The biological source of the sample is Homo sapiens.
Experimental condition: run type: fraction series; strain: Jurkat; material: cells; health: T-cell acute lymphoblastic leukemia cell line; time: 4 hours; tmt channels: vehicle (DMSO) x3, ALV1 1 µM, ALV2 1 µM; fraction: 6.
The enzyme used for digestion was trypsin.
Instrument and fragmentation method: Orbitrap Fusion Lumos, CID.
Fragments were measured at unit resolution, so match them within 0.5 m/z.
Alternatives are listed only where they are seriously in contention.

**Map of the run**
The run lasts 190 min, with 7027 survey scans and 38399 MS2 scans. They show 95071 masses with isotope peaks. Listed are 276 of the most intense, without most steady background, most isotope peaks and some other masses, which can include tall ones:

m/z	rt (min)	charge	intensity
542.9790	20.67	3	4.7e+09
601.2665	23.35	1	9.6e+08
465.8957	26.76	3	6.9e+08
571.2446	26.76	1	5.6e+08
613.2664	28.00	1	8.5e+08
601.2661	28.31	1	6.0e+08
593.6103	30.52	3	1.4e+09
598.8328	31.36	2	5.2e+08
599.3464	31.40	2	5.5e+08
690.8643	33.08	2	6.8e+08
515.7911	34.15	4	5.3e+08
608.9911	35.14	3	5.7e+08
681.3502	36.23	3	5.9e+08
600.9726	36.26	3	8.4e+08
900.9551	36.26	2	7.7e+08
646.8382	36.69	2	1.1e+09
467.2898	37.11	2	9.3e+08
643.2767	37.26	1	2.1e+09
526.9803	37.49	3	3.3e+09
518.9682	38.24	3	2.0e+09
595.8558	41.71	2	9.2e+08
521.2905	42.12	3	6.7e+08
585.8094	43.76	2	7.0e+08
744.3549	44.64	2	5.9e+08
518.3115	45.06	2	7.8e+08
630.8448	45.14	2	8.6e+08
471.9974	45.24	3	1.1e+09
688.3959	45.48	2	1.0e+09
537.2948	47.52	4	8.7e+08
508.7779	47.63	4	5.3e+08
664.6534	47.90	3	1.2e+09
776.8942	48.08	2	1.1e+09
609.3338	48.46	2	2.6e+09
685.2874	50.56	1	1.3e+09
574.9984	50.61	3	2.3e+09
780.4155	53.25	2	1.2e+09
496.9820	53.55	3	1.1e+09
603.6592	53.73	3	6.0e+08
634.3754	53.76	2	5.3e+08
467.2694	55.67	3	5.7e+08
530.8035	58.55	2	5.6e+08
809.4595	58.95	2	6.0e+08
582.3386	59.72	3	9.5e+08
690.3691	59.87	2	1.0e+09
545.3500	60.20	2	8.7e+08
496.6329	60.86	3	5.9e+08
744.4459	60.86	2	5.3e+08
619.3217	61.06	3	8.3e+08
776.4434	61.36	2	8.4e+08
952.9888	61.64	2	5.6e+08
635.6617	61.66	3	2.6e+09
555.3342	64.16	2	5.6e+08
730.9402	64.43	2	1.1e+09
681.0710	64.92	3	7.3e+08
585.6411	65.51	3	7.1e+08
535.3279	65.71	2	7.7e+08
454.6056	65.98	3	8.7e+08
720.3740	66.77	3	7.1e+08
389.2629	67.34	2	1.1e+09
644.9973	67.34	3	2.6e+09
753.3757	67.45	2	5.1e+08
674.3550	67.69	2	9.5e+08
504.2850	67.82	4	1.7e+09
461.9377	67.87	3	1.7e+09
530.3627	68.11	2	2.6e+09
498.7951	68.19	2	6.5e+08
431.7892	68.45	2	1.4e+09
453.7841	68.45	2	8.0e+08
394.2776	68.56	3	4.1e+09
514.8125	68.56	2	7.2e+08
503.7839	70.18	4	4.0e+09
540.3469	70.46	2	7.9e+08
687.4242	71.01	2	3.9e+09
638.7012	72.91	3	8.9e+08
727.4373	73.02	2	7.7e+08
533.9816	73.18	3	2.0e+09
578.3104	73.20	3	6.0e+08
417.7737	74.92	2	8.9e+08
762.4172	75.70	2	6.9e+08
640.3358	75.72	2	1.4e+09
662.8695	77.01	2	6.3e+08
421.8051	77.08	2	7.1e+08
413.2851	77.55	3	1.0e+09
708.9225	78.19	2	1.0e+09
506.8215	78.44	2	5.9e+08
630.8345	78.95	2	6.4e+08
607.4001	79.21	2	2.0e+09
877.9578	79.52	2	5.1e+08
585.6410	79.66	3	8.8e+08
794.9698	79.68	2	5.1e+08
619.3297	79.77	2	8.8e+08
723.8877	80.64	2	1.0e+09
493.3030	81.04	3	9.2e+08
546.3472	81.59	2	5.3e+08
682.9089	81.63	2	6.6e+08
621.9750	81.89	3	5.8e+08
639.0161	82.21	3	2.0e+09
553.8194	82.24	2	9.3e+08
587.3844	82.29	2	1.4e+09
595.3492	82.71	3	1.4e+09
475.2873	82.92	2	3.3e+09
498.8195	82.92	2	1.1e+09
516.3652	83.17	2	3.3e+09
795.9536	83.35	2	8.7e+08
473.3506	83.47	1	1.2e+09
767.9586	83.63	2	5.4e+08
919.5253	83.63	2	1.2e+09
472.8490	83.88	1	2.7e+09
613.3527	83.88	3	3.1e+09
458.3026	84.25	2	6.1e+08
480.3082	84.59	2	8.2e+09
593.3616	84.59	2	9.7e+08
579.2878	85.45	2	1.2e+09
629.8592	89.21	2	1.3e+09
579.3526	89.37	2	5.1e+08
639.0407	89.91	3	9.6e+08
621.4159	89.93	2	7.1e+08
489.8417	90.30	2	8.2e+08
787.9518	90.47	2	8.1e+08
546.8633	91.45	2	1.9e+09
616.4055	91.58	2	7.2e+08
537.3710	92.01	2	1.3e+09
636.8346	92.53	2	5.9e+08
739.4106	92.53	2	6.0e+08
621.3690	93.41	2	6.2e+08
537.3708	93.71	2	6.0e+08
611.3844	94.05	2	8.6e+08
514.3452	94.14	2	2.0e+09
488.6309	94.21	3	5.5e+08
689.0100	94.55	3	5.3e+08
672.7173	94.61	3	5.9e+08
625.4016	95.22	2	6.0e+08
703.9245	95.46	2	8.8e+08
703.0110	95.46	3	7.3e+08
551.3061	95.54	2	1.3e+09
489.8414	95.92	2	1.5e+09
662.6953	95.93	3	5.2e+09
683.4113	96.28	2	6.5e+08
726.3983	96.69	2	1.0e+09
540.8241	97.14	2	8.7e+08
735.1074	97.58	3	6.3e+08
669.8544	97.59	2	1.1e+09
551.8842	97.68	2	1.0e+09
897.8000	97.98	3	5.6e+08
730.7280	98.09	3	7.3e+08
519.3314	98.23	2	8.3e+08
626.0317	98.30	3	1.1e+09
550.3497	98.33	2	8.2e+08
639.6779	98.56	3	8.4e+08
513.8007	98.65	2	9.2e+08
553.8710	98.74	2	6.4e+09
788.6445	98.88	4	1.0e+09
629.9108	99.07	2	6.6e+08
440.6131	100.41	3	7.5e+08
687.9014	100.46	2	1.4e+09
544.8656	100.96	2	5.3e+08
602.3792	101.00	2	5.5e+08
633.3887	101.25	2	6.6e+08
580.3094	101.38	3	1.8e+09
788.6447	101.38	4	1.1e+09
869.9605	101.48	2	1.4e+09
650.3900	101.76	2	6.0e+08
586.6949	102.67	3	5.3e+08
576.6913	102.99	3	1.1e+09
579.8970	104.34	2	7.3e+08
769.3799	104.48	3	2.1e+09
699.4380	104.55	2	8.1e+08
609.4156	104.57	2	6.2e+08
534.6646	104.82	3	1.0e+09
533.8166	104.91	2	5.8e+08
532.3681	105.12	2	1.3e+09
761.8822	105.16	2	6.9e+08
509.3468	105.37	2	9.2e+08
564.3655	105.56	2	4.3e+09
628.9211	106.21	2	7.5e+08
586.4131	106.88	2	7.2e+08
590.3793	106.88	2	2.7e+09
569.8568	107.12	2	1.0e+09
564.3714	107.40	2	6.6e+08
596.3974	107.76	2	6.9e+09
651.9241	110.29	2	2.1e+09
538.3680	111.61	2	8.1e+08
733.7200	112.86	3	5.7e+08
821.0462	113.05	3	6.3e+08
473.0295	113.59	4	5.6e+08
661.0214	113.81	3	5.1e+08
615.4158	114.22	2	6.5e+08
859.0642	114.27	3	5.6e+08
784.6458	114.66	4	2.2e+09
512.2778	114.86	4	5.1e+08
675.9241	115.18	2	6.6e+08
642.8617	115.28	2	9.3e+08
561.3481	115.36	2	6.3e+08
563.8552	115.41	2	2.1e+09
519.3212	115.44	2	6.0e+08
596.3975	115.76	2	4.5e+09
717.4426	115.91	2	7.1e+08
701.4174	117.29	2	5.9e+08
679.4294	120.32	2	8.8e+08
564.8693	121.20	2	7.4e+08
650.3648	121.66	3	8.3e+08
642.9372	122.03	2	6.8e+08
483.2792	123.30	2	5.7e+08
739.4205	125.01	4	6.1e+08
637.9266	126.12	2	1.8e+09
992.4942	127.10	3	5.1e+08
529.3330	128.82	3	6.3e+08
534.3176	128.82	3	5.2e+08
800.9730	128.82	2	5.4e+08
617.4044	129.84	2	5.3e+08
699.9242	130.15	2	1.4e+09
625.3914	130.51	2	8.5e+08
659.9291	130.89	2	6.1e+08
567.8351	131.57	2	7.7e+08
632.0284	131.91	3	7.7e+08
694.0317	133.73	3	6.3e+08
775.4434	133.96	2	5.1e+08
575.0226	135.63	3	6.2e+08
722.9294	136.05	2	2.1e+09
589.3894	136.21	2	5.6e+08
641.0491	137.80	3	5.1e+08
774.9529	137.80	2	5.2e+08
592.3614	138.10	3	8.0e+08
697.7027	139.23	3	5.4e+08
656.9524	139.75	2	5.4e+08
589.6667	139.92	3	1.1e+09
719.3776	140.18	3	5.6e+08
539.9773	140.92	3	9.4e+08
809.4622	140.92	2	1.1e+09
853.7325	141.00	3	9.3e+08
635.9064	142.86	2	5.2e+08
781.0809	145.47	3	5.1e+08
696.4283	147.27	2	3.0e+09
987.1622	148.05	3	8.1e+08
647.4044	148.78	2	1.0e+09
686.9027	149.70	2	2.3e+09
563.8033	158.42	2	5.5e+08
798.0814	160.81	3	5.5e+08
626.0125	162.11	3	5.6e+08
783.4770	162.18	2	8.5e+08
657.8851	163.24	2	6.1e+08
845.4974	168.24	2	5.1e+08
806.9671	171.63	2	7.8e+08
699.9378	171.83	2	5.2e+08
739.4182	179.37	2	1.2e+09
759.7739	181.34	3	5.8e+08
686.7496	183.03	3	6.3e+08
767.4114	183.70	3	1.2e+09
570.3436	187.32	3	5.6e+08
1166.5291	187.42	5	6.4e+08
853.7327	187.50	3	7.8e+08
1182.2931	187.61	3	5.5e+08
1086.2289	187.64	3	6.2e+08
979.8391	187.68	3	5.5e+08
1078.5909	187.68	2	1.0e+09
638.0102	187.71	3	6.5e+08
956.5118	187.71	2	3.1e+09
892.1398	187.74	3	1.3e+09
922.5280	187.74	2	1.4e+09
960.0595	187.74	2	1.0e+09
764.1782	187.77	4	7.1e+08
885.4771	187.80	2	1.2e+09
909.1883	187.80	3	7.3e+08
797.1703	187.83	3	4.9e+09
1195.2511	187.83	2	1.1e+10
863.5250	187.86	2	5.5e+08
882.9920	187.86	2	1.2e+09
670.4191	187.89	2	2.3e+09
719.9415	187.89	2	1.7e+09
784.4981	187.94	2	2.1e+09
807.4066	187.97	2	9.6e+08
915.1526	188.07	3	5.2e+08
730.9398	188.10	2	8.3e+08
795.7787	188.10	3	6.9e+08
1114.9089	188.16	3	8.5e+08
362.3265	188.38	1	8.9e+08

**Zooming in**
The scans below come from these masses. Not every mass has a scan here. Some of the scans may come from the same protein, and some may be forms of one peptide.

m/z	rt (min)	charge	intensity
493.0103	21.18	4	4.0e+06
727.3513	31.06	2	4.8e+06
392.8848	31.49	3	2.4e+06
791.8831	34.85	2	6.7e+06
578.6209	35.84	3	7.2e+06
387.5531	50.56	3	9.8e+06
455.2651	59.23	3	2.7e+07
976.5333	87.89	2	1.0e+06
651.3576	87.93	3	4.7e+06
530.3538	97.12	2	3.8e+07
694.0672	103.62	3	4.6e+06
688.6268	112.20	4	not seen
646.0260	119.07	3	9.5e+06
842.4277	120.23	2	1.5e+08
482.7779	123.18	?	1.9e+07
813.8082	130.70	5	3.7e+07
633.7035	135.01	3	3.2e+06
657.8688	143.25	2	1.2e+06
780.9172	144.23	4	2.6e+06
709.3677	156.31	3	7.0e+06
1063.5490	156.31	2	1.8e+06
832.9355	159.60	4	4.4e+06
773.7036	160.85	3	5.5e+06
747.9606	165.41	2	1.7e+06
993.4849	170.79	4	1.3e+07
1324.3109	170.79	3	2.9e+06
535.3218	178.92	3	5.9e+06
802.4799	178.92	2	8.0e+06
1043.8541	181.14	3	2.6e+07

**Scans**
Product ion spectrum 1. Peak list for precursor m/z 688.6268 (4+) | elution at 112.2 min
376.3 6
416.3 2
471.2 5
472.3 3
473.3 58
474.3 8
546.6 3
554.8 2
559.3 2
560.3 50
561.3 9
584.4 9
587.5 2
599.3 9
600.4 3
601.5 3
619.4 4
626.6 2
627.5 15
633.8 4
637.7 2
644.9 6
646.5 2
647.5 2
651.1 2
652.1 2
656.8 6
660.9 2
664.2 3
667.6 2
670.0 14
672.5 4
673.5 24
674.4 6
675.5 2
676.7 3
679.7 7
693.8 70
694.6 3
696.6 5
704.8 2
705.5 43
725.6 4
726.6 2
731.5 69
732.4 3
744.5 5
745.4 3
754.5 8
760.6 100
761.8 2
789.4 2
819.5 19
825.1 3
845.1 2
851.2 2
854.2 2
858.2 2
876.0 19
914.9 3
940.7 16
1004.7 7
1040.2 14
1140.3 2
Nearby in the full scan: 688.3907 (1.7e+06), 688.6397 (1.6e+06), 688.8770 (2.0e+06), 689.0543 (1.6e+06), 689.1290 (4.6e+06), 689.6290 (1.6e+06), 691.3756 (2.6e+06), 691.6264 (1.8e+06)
ID: [TMT6plex]-K[TMT6plex]EDYNETAPMLEQAISPK[TMT6plex]
P(correct): 99%
From: PHD finger protein 20-like protein 1 (PHF20L1, A8MW92)
Annotation:
y1: 376.3
y2: 473.3
y3: 560.3
y4: 673.5
y5: 744.5
b1: 587.5
b3++: 416.3
b6++: 619.4
b7++: 670.0
b8++: 705.5
b10++: 819.5
b11++: 876.0
b12++: 940.7
b13++: 1004.7
b14++: 1040.2
y2 iso1: 474.3
y3 iso1: 561.3
y4 iso1: 674.4
y5 iso1: 745.4

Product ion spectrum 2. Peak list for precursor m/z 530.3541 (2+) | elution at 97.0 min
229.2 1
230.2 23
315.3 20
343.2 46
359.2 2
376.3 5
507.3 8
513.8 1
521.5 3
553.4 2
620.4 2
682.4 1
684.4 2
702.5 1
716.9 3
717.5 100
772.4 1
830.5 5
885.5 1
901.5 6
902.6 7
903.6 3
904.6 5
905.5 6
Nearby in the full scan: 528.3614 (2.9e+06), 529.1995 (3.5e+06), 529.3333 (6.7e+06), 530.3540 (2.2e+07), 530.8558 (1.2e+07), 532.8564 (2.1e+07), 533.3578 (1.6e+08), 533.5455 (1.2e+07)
ID: no peptide assigned

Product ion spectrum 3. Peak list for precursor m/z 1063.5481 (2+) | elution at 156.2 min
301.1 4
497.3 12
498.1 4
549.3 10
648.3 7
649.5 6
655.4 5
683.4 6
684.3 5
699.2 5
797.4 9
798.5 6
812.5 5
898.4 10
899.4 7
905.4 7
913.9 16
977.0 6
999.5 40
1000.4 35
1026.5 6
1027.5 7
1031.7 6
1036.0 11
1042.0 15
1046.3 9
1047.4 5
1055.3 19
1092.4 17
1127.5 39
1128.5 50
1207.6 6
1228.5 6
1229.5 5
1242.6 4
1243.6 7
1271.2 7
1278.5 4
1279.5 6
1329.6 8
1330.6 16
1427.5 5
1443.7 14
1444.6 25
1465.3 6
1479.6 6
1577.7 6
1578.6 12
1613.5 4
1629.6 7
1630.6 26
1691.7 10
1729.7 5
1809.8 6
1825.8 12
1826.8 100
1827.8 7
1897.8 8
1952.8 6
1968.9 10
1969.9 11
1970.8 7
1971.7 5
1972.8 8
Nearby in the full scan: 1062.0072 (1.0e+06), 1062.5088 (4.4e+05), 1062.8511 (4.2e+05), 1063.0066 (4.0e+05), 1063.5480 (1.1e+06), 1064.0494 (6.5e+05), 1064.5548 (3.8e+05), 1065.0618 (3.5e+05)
ID: [TMT6plex]-APVWNSDTQSYVLNFR
P(correct): 99%
From: Tubby-related protein 3 (TULP3, O75386)
Annotation:
y4: 549.3
y5: 648.3
y7: 898.4
y8: 1026.5
y9: 1127.5
y10: 1242.6
y11: 1329.6
y12: 1443.7
y13: 1629.6
y15: 1825.8
y15++: 913.9
b1: 301.1
b3: 497.3
b4: 683.4
b5: 797.4
b7: 999.5
b9: 1228.5
b12: 1577.7
a4: 655.4
prec-NH3++: 1055.3
b3 iso1: 498.1
b5 iso1: 798.5
y7 iso1: 899.4
b9 iso1: 1229.5

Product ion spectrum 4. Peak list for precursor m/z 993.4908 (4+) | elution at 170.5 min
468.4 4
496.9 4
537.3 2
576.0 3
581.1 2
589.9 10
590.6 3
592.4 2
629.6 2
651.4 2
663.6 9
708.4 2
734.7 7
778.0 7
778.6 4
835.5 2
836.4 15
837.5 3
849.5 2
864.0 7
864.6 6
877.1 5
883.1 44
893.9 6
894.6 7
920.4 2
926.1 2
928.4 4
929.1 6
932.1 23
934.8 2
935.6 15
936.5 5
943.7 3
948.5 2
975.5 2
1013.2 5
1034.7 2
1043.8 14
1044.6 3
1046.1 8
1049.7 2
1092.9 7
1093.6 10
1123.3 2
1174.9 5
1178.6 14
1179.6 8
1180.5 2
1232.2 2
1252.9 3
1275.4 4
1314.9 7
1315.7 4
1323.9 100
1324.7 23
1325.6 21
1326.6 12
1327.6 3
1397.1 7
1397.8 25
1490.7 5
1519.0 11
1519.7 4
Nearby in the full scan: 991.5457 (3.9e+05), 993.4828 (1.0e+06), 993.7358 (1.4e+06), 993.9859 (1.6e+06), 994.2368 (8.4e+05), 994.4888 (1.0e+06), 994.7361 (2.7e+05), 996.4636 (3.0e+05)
ID: [TMT6plex]-GSYNGQVGWFPSNYVTEEGDSPLGDHVGSLSEK[TMT6plex]
P(correct): 90%
From: SH2/SH3 adapter protein NCK1 (NCK1, P16333)
Annotation:
y3: 592.4
y6: 849.5
y7: 948.5
y12++: 734.7
y14++: 835.5
y15++: 864.0
y16++: 928.4
y18++: 1043.8
y20++: 1174.9
y22++: 1275.4
y23++: 1323.9
y23+++: 883.1
y24+++: 932.1
y26++: 1519.0
b3: 537.3
b4: 651.4
b5: 708.4
b6: 836.4
b7: 935.6
b9: 1178.6
b9++: 589.9
b10++: 663.6
b6 iso1: 837.5
b7 iso1: 936.5
b9 iso1: 1179.6

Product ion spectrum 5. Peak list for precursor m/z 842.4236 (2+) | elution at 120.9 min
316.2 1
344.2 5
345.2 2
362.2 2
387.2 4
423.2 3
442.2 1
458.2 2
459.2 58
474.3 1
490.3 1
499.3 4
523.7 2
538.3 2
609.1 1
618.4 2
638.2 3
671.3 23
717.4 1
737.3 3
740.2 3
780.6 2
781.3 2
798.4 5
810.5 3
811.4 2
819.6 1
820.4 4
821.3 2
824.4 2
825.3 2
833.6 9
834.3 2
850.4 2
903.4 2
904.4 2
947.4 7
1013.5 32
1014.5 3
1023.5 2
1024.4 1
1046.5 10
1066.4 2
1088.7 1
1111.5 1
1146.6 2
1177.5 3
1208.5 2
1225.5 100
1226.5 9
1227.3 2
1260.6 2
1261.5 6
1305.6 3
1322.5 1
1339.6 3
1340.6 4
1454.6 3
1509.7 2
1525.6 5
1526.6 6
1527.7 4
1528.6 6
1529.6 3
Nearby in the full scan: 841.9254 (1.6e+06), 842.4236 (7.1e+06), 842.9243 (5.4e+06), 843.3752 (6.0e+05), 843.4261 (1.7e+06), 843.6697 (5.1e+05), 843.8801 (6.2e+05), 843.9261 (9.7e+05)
ID: [TMT6plex]-NDPDYIVMQFGR
P(correct): 99%
From: Tubby-related protein 3 (TULP3, O75386) (or a close relative)
Annotation:
y5: 638.2
y6: 737.3
y8: 1013.5
y10: 1225.5
y11: 1340.6
b1: 344.2
b2: 459.2
b4: 671.3
b5: 834.3
b6: 947.4
b7: 1046.5
b8: 1177.5
b9: 1305.6
b11: 1509.7
a1: 316.2
prec-H2O++: 833.6
y8 iso1: 1014.5
y10 iso1: 1226.5

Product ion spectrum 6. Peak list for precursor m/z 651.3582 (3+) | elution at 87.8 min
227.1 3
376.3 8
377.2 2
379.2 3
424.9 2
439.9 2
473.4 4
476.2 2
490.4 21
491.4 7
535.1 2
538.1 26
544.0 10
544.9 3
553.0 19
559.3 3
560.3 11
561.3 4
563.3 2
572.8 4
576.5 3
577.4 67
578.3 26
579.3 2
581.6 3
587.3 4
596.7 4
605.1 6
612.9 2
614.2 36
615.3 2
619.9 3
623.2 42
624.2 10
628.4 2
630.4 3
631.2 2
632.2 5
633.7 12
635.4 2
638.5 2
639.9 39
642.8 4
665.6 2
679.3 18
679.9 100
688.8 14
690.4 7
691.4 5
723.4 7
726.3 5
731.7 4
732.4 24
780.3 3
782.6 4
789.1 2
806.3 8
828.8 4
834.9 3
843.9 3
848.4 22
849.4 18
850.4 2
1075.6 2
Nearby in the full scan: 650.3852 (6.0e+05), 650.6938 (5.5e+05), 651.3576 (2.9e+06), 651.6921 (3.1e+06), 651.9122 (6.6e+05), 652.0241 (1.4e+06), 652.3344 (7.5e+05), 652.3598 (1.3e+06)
ID: [TMT6plex]-M[Oxidation]VFPQPESTLSNK[TMT6plex]
P(correct): 99%
From: PHD finger protein 20-like protein 1 (PHF20L1, A8MW92)
Annotation:
y1: 376.3
y2: 490.4
y3: 577.4
y4: 690.4
y6++: 439.9
y8++: 553.0
y10++: 665.6
b2: 476.2
b5: 848.4
b7++: 538.1
b10++: 688.8
y3-H2O: 559.3
y3-NH3: 560.3
y8-H2O++: 544.0
b10-H2O++: 679.3
b3 or b9-H2O++: 623.2
y2 iso1: 491.4
y3-NH3 iso1: 561.3
y3 iso1: 578.3

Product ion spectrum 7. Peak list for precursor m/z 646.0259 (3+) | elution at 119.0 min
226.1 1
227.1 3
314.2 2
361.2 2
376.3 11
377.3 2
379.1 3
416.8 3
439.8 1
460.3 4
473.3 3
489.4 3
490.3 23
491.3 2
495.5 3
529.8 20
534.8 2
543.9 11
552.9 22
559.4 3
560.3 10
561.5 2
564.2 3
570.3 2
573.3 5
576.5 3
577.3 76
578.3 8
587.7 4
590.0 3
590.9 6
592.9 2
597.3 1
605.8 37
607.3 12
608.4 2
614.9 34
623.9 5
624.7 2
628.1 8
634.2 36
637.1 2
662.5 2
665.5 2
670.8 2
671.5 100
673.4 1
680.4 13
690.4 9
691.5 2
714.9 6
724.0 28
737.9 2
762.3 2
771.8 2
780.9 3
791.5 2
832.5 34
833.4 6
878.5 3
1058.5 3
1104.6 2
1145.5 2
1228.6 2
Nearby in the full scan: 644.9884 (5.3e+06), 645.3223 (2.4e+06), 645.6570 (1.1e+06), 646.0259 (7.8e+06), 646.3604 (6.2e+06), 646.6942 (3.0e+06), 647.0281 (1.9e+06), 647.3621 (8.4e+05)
Compared with scan 6, this peptide measures about 16.00 Da lighter. Shared peaks include scan 6's y1, y2, y3, y4, y8++ and y10++. Moved by the same mass, divided by the ion's charge: that scan's b2 to 460.3, b5 to 832.5, b7++ to 529.8, b10++ to 680.4.
ID: [TMT6plex]-MVFPQPESTLSNK[TMT6plex]
P(correct): 99%
From: PHD finger protein 20-like protein 1 (PHF20L1, A8MW92)
Annotation:
y1: 376.3
y2: 490.3
y3: 577.3
y4: 690.4
y5: 791.5
y6: 878.5
y8: 1104.6
y8++: 552.9
y10++: 665.5
b1: 361.2
b2: 460.3
b3: 607.3
b5: 832.5
b7: 1058.5
b7++: 529.8
b8: 1145.5
b8++: 573.3
b9++: 623.9
b10++: 680.4
b11++: 724.0
b12++: 780.9
y2-NH3: 473.3
y3-H2O: 559.4
y3-NH3: 560.3
y8-H2O++: 543.9
b9-H2O: 1228.6
b9-H2O++: 614.9
b10-H2O++: 671.5
b11-H2O++: 714.9
y1 iso1: 377.3
y2 iso1: 491.3
y3 iso1: 578.3
b3 iso1: 608.4
y4 iso1: 691.5
b5 iso1: 833.4

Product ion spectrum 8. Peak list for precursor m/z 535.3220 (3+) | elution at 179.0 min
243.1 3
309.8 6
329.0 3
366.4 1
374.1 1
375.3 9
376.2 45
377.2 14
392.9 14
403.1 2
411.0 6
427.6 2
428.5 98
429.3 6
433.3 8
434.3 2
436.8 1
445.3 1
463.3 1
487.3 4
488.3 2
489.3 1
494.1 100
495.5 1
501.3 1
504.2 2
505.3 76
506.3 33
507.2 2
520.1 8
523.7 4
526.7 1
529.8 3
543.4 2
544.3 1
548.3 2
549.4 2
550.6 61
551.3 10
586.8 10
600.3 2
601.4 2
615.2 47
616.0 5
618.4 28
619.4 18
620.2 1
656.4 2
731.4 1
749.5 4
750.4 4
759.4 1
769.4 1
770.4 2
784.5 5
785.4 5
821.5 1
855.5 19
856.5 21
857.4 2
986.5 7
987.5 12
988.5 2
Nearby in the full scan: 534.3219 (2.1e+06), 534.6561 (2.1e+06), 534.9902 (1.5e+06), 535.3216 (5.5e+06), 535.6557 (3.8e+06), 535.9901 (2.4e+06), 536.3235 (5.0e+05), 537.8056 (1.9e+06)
ID: [TMT6plex]-VVDLQAMLEK[TMT6plex]
P(correct): 99%
From: Pericentrin (PCNT, O95613)
Annotation:
y1: 376.2
y2: 505.3
y3: 618.4
y3++: 309.8
y4: 749.5
y4++: 375.3
b5: 784.5
b5++: 392.9
b6: 855.5
b6++: 428.5
b7: 986.5
b7++: 494.1
b8++: 550.6
b9++: 615.2
y2-H2O: 487.3
y1 iso1: 377.2
y2 iso1: 506.3

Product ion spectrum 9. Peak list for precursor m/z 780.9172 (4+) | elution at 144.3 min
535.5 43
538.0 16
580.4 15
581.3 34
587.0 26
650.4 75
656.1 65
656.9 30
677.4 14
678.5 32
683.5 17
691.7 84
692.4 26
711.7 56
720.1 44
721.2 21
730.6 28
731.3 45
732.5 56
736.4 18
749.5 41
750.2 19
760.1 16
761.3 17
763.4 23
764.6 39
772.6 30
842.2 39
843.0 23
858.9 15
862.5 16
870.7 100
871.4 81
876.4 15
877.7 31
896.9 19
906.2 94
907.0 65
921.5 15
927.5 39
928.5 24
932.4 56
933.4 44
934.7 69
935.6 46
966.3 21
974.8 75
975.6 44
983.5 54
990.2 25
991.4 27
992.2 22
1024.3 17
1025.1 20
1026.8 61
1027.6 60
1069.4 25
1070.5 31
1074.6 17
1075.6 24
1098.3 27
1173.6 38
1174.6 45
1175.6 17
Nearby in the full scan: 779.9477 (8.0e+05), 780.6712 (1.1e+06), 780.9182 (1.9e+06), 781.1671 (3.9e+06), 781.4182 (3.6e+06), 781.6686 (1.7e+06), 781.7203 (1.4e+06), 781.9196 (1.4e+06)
ID: [TMT6plex]-TLEGTPVFVHAGPFANIAHGNSSIIADR
P(correct): 99%
From: C-1-tetrahydrofolate synthase, cytoplasmic (MTHFD1, P11586)
Annotation:
y7: 761.3
y9: 932.4
y10: 1069.4
y17++: 870.7
y18++: 906.2
y19++: 974.8
y20++: 1024.3
b5: 731.3
b7: 927.5
b8: 1074.6
b9: 1173.6
b10++: 656.1
b11++: 691.7
b15++: 877.7
b16++: 934.7
b17++: 991.4
b18++: 1026.8
b19+++: 730.6
y14++ or b12++: 720.1
y16++ or b14++: 842.2
b7 iso1: 928.5

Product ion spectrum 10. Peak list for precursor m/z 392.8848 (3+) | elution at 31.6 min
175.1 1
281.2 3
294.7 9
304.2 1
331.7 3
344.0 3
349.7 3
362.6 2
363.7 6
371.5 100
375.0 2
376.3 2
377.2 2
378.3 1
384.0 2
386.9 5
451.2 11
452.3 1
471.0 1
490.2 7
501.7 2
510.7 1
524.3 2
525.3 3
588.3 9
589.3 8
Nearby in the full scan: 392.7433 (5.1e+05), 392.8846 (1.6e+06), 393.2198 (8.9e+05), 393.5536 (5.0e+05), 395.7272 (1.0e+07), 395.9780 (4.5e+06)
ID: [TMT6plex]-M[Oxidation]LVHFER
P(correct): 99%
From: PHD finger protein 20-like protein 1 (PHF20L1, A8MW92)
Annotation:
y3: 451.2
y4: 588.3
y4++: 294.7
b1: 377.2
b2: 490.2
b4++: 363.7
b6++: 501.7
prec-H2O+++: 386.9
y3 iso1: 452.3

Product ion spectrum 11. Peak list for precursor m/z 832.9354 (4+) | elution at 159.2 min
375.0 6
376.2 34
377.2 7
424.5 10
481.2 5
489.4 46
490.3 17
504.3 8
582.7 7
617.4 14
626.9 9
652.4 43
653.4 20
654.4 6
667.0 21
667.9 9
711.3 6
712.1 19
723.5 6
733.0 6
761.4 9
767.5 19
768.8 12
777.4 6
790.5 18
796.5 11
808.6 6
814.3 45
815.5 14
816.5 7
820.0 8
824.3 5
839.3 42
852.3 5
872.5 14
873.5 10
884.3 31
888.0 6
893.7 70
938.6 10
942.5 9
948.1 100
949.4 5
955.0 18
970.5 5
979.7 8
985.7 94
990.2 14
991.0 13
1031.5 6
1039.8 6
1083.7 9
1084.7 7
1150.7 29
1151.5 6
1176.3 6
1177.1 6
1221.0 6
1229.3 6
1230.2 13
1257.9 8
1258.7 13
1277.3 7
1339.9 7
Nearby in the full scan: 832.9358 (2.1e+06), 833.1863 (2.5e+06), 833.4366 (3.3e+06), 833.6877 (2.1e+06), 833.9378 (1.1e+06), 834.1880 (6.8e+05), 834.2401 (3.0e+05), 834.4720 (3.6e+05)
ID: [TMT6plex]-NHPAVVMWSVANEPASHLESAGYYLK[TMT6plex]
P(correct): 99%
From: Beta-glucuronidase (GUSB, P08236)
Annotation:
y1: 376.2
y2: 489.4
y3: 652.4
y4: 815.5
y5: 872.5
y16++: 990.2
y17++: 1039.8
y19++: 1176.3
b2: 481.2
b6++: 424.5
b8++: 582.7
b21++: 1229.3
b22++: 1257.9
y1 iso1: 377.2
y2 iso1: 490.3
y3 iso1: 653.4
y4 iso1: 816.5
y5 iso1: 873.5

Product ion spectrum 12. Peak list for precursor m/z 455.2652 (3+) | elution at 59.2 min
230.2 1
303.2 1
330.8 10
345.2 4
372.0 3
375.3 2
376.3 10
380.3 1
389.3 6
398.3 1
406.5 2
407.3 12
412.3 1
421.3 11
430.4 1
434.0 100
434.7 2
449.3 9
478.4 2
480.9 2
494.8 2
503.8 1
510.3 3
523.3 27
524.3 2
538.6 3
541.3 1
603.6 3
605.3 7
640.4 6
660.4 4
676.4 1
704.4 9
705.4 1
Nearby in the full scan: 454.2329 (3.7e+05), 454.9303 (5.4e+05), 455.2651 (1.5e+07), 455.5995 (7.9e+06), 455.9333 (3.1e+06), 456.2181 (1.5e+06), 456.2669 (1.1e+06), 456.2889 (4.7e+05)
ID: [TMT6plex]-DIM[Oxidation]VHFK[TMT6plex]
P(correct): 99%
From: Cullin-4A (CUL4A, Q13619)
Annotation:
y1: 376.3
y2: 523.3
y3: 660.4
y3++: 330.8
y6++: 510.3
b1: 345.2
b3: 605.3
b4: 704.4
b5++: 421.3
b6++: 494.8
prec-H2O+++: 449.3
y2 iso1: 524.3
b4 iso1: 705.4

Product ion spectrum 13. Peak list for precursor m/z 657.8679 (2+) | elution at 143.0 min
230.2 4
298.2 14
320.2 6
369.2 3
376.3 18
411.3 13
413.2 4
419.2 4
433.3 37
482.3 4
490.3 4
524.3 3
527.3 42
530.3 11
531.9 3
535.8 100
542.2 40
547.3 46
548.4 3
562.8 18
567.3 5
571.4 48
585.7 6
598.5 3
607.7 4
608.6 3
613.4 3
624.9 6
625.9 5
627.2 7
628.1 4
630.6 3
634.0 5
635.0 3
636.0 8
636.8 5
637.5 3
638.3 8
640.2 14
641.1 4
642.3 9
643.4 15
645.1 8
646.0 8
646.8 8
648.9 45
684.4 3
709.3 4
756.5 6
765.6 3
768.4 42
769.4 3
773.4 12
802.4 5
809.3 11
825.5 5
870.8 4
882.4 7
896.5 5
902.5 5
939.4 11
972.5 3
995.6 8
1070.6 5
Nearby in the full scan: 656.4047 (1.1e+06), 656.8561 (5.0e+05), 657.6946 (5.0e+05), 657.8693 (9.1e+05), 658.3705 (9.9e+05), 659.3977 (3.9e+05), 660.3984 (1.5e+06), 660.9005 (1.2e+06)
ID: [Acetyl]-MAPAEILNGK[TMT6plex]
P(correct): 99%
From: C-1-tetrahydrofolate synthase, cytoplasmic (MTHFD1, P11586)
Annotation:
y1: 376.3
y2: 433.3
y3: 547.3
y5: 773.4
y6: 902.5
y8: 1070.6
y8++: 535.8
y9++: 571.4
b4: 413.2
b5: 542.2
b7: 768.4
b8: 882.4
b9: 939.4
y3-NH3: 530.3
y4-NH3: 643.4
y5-NH3: 756.5
b6-NH3: 638.3
prec-H2O++: 648.9
y3 iso1: 548.4
b7 iso1: 769.4

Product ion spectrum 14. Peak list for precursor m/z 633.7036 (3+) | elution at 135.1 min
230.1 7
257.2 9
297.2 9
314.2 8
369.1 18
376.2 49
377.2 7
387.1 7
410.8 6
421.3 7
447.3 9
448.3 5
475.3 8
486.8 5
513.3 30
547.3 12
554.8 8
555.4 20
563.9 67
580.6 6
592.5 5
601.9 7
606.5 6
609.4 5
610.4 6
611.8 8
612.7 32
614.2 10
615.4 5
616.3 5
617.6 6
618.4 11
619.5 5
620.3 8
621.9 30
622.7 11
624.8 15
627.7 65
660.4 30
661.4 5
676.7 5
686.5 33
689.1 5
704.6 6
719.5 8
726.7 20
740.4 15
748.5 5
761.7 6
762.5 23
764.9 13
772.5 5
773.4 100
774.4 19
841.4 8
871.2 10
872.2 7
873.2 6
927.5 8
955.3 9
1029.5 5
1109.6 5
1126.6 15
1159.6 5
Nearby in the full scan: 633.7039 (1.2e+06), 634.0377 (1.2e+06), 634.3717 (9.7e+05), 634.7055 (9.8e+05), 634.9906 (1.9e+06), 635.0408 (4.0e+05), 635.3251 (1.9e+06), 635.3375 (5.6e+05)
ID: [TMT6plex]-MSVIIPGMTLNHK[TMT6plex]
P(correct): 99%
From: Tubby-related protein 3 (TULP3, O75386)
Annotation:
y1: 376.2
y2: 513.3
y2++: 257.2
y3++: 314.2
y4: 740.4
y5: 841.4
y5++: 421.3
y6++: 486.8
y7: 1029.5
y8: 1126.6
y8++: 563.9
y9++: 620.3
y11++: 726.7
b3: 547.3
b4: 660.4
b5: 773.4
b7: 927.5
b9: 1159.6
b12++: 762.5
y3-H2O: 609.4
y3-NH3: 610.4
y8-NH3: 1109.6
y8-H2O++: 554.8
y9-NH3++ or y9-H2O++: 611.8
prec-H2O+++: 627.7
y1 iso1: 377.2
b4 iso1: 661.4
b5 iso1: 774.4

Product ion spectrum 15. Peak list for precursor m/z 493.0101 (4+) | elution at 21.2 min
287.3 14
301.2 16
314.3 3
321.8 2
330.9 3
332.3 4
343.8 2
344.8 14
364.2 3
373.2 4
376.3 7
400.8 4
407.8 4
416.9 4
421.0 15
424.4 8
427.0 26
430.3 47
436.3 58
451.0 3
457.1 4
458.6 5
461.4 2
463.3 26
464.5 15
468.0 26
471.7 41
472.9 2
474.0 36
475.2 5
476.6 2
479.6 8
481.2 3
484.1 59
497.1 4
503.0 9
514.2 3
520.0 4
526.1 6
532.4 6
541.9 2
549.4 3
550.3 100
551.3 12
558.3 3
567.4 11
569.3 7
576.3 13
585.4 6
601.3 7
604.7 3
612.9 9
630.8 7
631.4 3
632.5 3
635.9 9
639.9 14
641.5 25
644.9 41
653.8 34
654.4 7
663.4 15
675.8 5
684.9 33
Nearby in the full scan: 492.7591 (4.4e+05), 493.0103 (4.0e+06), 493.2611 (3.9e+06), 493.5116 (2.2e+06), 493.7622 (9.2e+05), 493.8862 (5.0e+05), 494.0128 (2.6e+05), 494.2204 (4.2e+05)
ID: [TMT6plex]-FSHSGSYSSHISSK[TMT6plex]
P(correct): 99%
From: Zinc finger E-box-binding homeobox 1 (ZEB1, P37275) (or a close relative)
Annotation:
y1: 376.3
y2: 463.3
y3: 550.3
y4: 663.4
y9++: 612.9
y10++: 641.5
y11++: 684.9
b3: 601.3
b3++: 301.2
b4++: 344.8
b10++: 653.8
b11+++: 474.0
b9-H2O++: 576.3
b10-H2O++: 644.9
a2 or b10+++: 436.3
y3 iso1: 551.3

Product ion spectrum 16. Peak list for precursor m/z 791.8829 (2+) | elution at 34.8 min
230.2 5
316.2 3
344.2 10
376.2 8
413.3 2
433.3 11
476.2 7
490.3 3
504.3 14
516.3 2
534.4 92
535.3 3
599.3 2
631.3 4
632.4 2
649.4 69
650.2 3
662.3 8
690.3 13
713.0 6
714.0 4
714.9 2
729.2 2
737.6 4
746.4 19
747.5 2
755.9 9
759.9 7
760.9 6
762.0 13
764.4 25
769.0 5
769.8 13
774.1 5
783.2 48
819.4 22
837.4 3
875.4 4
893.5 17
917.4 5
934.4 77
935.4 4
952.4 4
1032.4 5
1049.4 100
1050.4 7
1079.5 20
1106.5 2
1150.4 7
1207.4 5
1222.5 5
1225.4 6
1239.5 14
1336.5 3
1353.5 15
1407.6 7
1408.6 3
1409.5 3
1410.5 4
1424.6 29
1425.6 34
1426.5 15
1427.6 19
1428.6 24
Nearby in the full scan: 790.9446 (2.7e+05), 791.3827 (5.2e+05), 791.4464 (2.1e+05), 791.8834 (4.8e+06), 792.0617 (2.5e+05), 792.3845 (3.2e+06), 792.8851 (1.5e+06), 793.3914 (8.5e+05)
ID: [TMT6plex]-NC[Carbamidomethyl]WEDDTGK[TMT6plex]
P(correct): 99%
From: a variant or close relative of Zinc finger E-box-binding homeobox 1 (ZEB1, P37275)
Annotation:
y1: 376.2
y2: 433.3
y3: 534.4
y4: 649.4
y5: 764.4
y6: 893.5
y7: 1079.5
y8: 1239.5
b1: 344.2
b2: 504.3
b3: 690.3
b4: 819.4
b5: 934.4
b6: 1049.4
b7: 1150.4
b8: 1207.4
y3-H2O: 516.3
y4-H2O: 631.3
y5-H2O: 746.4
y6-H2O: 875.4
y8-NH3: 1222.5
b5-NH3: 917.4
b6-NH3: 1032.4
a1: 316.2
a2: 476.2
a3: 662.3
prec-H2O++: 783.2
y3 iso1: 535.3
y5-H2O iso1: 747.5
b5 iso1: 935.4
b6 iso1: 1050.4

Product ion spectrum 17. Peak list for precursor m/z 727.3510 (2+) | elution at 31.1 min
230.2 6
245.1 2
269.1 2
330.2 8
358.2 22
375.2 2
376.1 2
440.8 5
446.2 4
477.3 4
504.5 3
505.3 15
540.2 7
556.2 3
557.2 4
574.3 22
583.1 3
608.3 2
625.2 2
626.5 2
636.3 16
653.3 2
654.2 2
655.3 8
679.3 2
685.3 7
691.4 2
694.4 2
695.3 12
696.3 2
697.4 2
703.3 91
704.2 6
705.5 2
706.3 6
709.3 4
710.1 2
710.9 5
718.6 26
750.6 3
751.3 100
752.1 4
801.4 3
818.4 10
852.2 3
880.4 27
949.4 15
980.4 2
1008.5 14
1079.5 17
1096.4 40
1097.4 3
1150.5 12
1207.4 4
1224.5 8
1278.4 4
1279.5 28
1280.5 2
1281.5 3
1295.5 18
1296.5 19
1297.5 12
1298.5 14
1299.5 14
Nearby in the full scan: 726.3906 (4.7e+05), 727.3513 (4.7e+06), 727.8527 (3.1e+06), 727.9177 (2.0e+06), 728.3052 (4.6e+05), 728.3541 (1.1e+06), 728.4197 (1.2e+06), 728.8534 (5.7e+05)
ID: [TMT6plex]-QFMDEQAAER
P(correct): 99%
From: Pericentrin (PCNT, O95613)
Annotation:
y3: 375.2
y4: 446.2
y5: 574.3
y6: 703.3
y7: 818.4
y8: 949.4
y9: 1096.4
b1: 358.2
b2: 505.3
b3: 636.3
b4: 751.3
b5: 880.4
b6: 1008.5
b7: 1079.5
b8: 1150.5
b9: 1279.5
y5-H2O: 556.2
y5-NH3: 557.2
y6-H2O: 685.3
y7-NH3: 801.4
a1: 330.2
a2: 477.3
a3: 608.3
prec-H2O++: 718.6
y6 iso1: 704.2
b4 iso1: 752.1
y9 iso1: 1097.4
b9 iso1: 1280.5

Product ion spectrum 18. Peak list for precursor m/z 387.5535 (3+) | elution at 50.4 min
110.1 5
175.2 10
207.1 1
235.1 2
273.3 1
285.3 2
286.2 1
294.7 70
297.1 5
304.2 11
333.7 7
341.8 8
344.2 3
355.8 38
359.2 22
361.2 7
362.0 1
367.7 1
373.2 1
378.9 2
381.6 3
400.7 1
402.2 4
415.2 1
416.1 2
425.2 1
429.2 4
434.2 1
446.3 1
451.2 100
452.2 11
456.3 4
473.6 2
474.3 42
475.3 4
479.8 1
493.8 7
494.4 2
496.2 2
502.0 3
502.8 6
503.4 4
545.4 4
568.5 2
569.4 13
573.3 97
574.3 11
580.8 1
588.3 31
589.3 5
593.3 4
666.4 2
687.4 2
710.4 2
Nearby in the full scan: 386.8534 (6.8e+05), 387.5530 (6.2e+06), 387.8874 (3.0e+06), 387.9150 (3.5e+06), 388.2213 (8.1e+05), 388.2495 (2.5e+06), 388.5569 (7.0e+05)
Relative to scan 10, the neutral mass is about 15.99 Da lighter. Recurring here: that scan's y3, y4 and y4++. Moved by the same mass, divided by the ion's charge: scan 10's b1 to 361.2, b2 to 474.3, b4++ to 355.8, b6++ to 493.8.
ID: [TMT6plex]-MLVHFER
P(correct): 99%
From: PHD finger protein 20-like protein 1 (PHF20L1, A8MW92)
Annotation:
y1: 175.2
y2: 304.2
y3: 451.2
y4: 588.3
y4++: 294.7
y5: 687.4
y5++: 344.2
b1: 361.2
b2: 474.3
b3: 573.3
b4: 710.4
b4++: 355.8
b5++: 429.2
b6++: 493.8
b2-H2O: 456.3
a3: 545.4
Imm-H: 110.1
y3 iso1: 452.2
b2 iso1: 475.3
b3 iso1: 574.3
y4 iso1: 589.3

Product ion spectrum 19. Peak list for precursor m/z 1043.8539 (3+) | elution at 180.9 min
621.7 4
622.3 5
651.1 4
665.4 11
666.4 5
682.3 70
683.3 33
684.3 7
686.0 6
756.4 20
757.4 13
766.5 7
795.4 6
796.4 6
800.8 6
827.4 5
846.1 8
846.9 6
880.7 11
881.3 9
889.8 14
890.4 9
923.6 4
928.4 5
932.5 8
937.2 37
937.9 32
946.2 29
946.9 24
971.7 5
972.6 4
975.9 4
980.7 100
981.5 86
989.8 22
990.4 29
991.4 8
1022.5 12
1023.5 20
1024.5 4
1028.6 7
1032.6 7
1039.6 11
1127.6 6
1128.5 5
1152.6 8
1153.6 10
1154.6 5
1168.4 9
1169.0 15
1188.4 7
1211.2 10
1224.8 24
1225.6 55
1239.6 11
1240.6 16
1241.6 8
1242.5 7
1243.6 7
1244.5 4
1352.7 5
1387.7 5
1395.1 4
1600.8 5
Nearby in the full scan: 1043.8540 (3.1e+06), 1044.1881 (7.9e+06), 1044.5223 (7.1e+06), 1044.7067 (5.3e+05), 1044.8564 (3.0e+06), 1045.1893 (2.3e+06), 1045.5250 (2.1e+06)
ID: [TMT6plex]-QGLLDAYHDGAC[Carbamidomethyl]C[Carbamidomethyl]SLSIPFIPQNPAR
P(correct): 99%
From: Nuclear RNA export factor 1 (NXF1, Q9UBU9)
Annotation:
y6: 682.3
y7: 795.4
y9: 1039.6
y10: 1152.6
y11: 1239.6
y12: 1352.7
b5: 756.4
b6: 827.4
b7: 990.4
b8: 1127.6
b9++: 621.7
b14++: 889.8
b15++: 946.2
b16++: 989.8
b19++: 1168.4
b20++: 1224.8
y9-NH3: 1022.5
b9-NH3: 1225.6
b15-H2O++: 937.2
y15++ or b14-H2O++: 880.7
b16-H2O++ or b16-NH3++: 980.7
y6 iso1: 683.3
b7 iso1: 991.4
b8 iso1: 1128.5

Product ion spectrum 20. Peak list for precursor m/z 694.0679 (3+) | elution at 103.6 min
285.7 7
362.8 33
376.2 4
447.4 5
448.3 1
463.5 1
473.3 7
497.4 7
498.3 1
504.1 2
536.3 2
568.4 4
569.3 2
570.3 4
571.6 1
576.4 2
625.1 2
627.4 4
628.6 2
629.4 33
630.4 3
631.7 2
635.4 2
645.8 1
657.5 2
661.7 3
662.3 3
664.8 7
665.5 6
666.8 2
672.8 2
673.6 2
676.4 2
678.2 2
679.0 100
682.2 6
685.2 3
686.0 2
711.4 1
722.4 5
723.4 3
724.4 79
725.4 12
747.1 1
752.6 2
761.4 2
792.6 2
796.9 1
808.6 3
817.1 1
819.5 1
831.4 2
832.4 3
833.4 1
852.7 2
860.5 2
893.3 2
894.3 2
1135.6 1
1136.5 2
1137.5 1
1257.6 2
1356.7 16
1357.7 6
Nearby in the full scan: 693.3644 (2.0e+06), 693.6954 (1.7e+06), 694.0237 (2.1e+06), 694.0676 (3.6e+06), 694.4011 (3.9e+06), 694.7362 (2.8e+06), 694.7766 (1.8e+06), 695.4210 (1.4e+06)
ID: [TMT6plex]-GPLPAGPPPEDVPGPPK[TMT6plex]
P(correct): 99%
From: F-box/LRR-repeat protein 19 (FBXL19, Q6PCT2)
Annotation:
y1: 376.2
y2: 473.3
y3: 570.3
y3++: 285.7
y4: 627.4
y5: 724.4
y5++: 362.8
y14++: 792.6
b3: 497.4
b5: 665.5
b6: 722.4
b11++: 629.4
b12: 1356.7
b12++: 679.0
b4-H2O: 576.4
b3 iso1: 498.3
y5 iso1: 725.4
b12 iso1: 1357.7

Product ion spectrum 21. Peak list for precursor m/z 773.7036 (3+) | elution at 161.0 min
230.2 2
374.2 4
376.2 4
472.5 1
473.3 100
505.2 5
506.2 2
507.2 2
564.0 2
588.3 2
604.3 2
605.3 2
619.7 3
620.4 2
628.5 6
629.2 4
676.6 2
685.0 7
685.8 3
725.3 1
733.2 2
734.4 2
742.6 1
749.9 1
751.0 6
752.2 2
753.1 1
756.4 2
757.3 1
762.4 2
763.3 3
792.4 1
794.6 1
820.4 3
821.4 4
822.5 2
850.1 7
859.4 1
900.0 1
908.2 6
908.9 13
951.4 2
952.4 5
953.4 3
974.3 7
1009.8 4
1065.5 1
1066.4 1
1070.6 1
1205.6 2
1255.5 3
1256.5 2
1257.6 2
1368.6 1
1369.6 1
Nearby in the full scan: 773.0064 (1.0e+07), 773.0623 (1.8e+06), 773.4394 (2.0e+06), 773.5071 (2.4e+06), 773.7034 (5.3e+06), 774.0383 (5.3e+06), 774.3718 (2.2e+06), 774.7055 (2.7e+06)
ID: [TMT6plex]-YNLGDYNGEIMSEVMAQR
P(correct): 90%
From: Enhancer of polycomb homolog 1 (EPC1, Q9H2F5)
Annotation:
y3: 374.2
y4: 505.2
y7: 820.4
y8: 951.4
b3: 620.4
b9: 1255.5
b9++: 628.5
b10: 1368.6
b10++: 685.0
b14++: 908.2
y4 iso1: 506.2
b9 iso1: 1256.5
b10 iso1: 1369.6

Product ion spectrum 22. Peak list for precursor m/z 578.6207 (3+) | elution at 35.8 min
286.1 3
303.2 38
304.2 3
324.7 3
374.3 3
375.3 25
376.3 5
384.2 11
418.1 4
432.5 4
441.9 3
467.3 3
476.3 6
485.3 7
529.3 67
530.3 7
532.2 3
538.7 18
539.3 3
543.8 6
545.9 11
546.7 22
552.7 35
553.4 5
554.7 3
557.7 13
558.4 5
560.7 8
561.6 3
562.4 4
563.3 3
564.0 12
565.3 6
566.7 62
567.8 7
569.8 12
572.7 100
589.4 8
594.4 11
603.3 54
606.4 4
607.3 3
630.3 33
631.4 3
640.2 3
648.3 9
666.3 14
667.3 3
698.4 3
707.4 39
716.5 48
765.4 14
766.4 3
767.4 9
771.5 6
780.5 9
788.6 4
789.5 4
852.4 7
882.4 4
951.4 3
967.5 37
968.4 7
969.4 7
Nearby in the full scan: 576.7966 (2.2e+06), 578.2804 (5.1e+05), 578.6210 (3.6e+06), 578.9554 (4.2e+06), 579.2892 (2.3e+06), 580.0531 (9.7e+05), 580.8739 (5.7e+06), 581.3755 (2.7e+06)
ID: [TMT6plex]-GMFTVSDHTPEQR
P(correct): 99%
From: Pericentrin (PCNT, O95613)
Annotation:
y2: 303.2
y4: 529.3
y5: 630.3
y6: 767.4
y6++: 384.2
y7: 882.4
y7++: 441.9
y8: 969.4
y8++: 485.3
b2: 418.1
b4: 666.3
b5: 765.4
b6: 852.4
b7: 967.5
b8++: 552.7
b9++: 603.3
b11++: 716.5
b12++: 780.5
y2-NH3: 286.1
y6-H2O++: 375.3
b4-H2O: 648.3
b9-H2O++: 594.4
b11-H2O++: 707.4
prec-H2O+++: 572.7
y4 iso1: 530.3
y5 iso1: 631.4
b4 iso1: 667.3
b5 iso1: 766.4
b7 iso1: 968.4

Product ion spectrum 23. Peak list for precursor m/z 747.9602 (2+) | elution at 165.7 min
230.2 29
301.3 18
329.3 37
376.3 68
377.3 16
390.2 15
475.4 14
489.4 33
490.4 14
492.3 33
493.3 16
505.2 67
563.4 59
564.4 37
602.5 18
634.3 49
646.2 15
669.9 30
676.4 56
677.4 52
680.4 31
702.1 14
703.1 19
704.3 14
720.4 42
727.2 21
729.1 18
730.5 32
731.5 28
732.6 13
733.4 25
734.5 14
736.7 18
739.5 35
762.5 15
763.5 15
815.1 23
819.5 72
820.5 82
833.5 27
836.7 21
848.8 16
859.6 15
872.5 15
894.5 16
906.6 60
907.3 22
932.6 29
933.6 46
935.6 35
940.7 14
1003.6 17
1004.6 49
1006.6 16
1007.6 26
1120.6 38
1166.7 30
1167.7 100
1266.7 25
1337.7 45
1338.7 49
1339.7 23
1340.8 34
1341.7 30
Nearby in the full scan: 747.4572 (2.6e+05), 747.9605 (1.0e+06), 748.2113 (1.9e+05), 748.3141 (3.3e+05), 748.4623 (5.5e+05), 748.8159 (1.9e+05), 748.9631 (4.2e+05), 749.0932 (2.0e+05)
ID: [TMT6plex]-VYAIGC[Carbamidomethyl]LLK[TMT6plex]
P(correct): 99%
From: Bifunctional peptidase and arginyl-hydroxylase JMJD5 (KDM8, Q8N371)
Annotation:
y1: 376.3
y2: 489.4
y3: 602.5
y4: 762.5
y5: 819.5
y6: 932.6
y7: 1003.6
y8: 1166.7
b1: 329.3
b2: 492.3
b3: 563.4
b4: 676.4
b5: 733.4
b7: 1006.6
a1: 301.3
y1 iso1: 377.3
y2 iso1: 490.4
b5 iso1: 734.5

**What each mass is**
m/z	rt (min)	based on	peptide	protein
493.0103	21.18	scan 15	[TMT6plex]-FSHSGSYSSHISSK[TMT6plex]	ZEB1 (or a close relative)
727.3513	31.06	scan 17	[TMT6plex]-QFMDEQAAER	PCNT
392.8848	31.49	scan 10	[TMT6plex]-M[Oxidation]LVHFER	PHF20L1
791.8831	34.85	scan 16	[TMT6plex]-NC[Carbamidomethyl]WEDDTGK[TMT6plex]	a variant or close relative of ZEB1
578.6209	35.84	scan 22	[TMT6plex]-GMFTVSDHTPEQR	PCNT
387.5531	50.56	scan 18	[TMT6plex]-MLVHFER	PHF20L1
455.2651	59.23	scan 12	[TMT6plex]-DIM[Oxidation]VHFK[TMT6plex]	CUL4A
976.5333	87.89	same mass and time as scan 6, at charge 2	[TMT6plex]-M[Oxidation]VFPQPESTLSNK[TMT6plex]	PHF20L1
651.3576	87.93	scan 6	[TMT6plex]-M[Oxidation]VFPQPESTLSNK[TMT6plex]	PHF20L1
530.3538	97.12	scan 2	unknown	-
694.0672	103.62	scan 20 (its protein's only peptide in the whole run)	[TMT6plex]-GPLPAGPPPEDVPGPPK[TMT6plex]	FBXL19 (rests on one peptide)
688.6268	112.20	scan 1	[TMT6plex]-K[TMT6plex]EDYNETAPMLEQAISPK[TMT6plex]	PHF20L1
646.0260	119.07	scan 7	[TMT6plex]-MVFPQPESTLSNK[TMT6plex]	PHF20L1
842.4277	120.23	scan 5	[TMT6plex]-NDPDYIVMQFGR	TULP3 (or a close relative)
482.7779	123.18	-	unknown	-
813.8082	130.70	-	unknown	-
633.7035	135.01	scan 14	[TMT6plex]-MSVIIPGMTLNHK[TMT6plex]	TULP3
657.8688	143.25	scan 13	[Acetyl]-MAPAEILNGK[TMT6plex]	MTHFD1
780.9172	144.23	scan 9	[TMT6plex]-TLEGTPVFVHAGPFANIAHGNSSIIADR	MTHFD1
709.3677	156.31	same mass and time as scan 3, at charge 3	[TMT6plex]-APVWNSDTQSYVLNFR	TULP3
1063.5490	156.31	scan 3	[TMT6plex]-APVWNSDTQSYVLNFR	TULP3
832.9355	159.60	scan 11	[TMT6plex]-NHPAVVMWSVANEPASHLESAGYYLK[TMT6plex]	GUSB
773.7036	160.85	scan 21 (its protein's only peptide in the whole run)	[TMT6plex]-YNLGDYNGEIMSEVMAQR	EPC1 (rests on one peptide)
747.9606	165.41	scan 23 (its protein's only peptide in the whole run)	[TMT6plex]-VYAIGC[Carbamidomethyl]LLK[TMT6plex]	KDM8 (rests on one peptide)
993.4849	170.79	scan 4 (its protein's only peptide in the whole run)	[TMT6plex]-GSYNGQVGWFPSNYVTEEGDSPLGDHVGSLSEK[TMT6plex]	NCK1 (rests on one peptide)
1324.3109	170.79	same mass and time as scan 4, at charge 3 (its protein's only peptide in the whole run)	[TMT6plex]-GSYNGQVGWFPSNYVTEEGDSPLGDHVGSLSEK[TMT6plex]	NCK1 (rests on one peptide)
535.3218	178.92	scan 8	[TMT6plex]-VVDLQAMLEK[TMT6plex]	PCNT
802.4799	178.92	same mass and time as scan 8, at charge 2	[TMT6plex]-VVDLQAMLEK[TMT6plex]	PCNT
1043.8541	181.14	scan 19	[TMT6plex]-QGLLDAYHDGAC[Carbamidomethyl]C[Carbamidomethyl]SLSIPFIPQNPAR	NXF1

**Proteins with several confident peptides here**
- Scans 1, 6, 7, 10 and 18: 3 peptides of PHD finger protein 20-like protein 1 (PHF20L1, A8MW92). These scans cover residues 43-49, 250-262 and 298-315 of its 1017 residues.
- Scans 3, 5 and 14: 3 peptides of Tubby-related protein 3 (TULP3, O75386). These scans cover residues 321-333, 365-380 and 397-408 of its 442 residues. 1 of the peptides could also come from a close relative.
- Scans 8, 17 and 22: 3 peptides of Pericentrin (PCNT, O95613). These scans cover residues 183-195, 1479-1488 and 2801-2810 of its 3336 residues.
- Scans 9 and 13: 2 peptides of C-1-tetrahydrofolate synthase, cytoplasmic (MTHFD1, P11586). These scans cover residues 1-10 and 626-653 of its 935 residues.
- Scans 15 and 16: 2 peptides of Zinc finger E-box-binding homeobox 1 (ZEB1, P37275) or of its close relatives.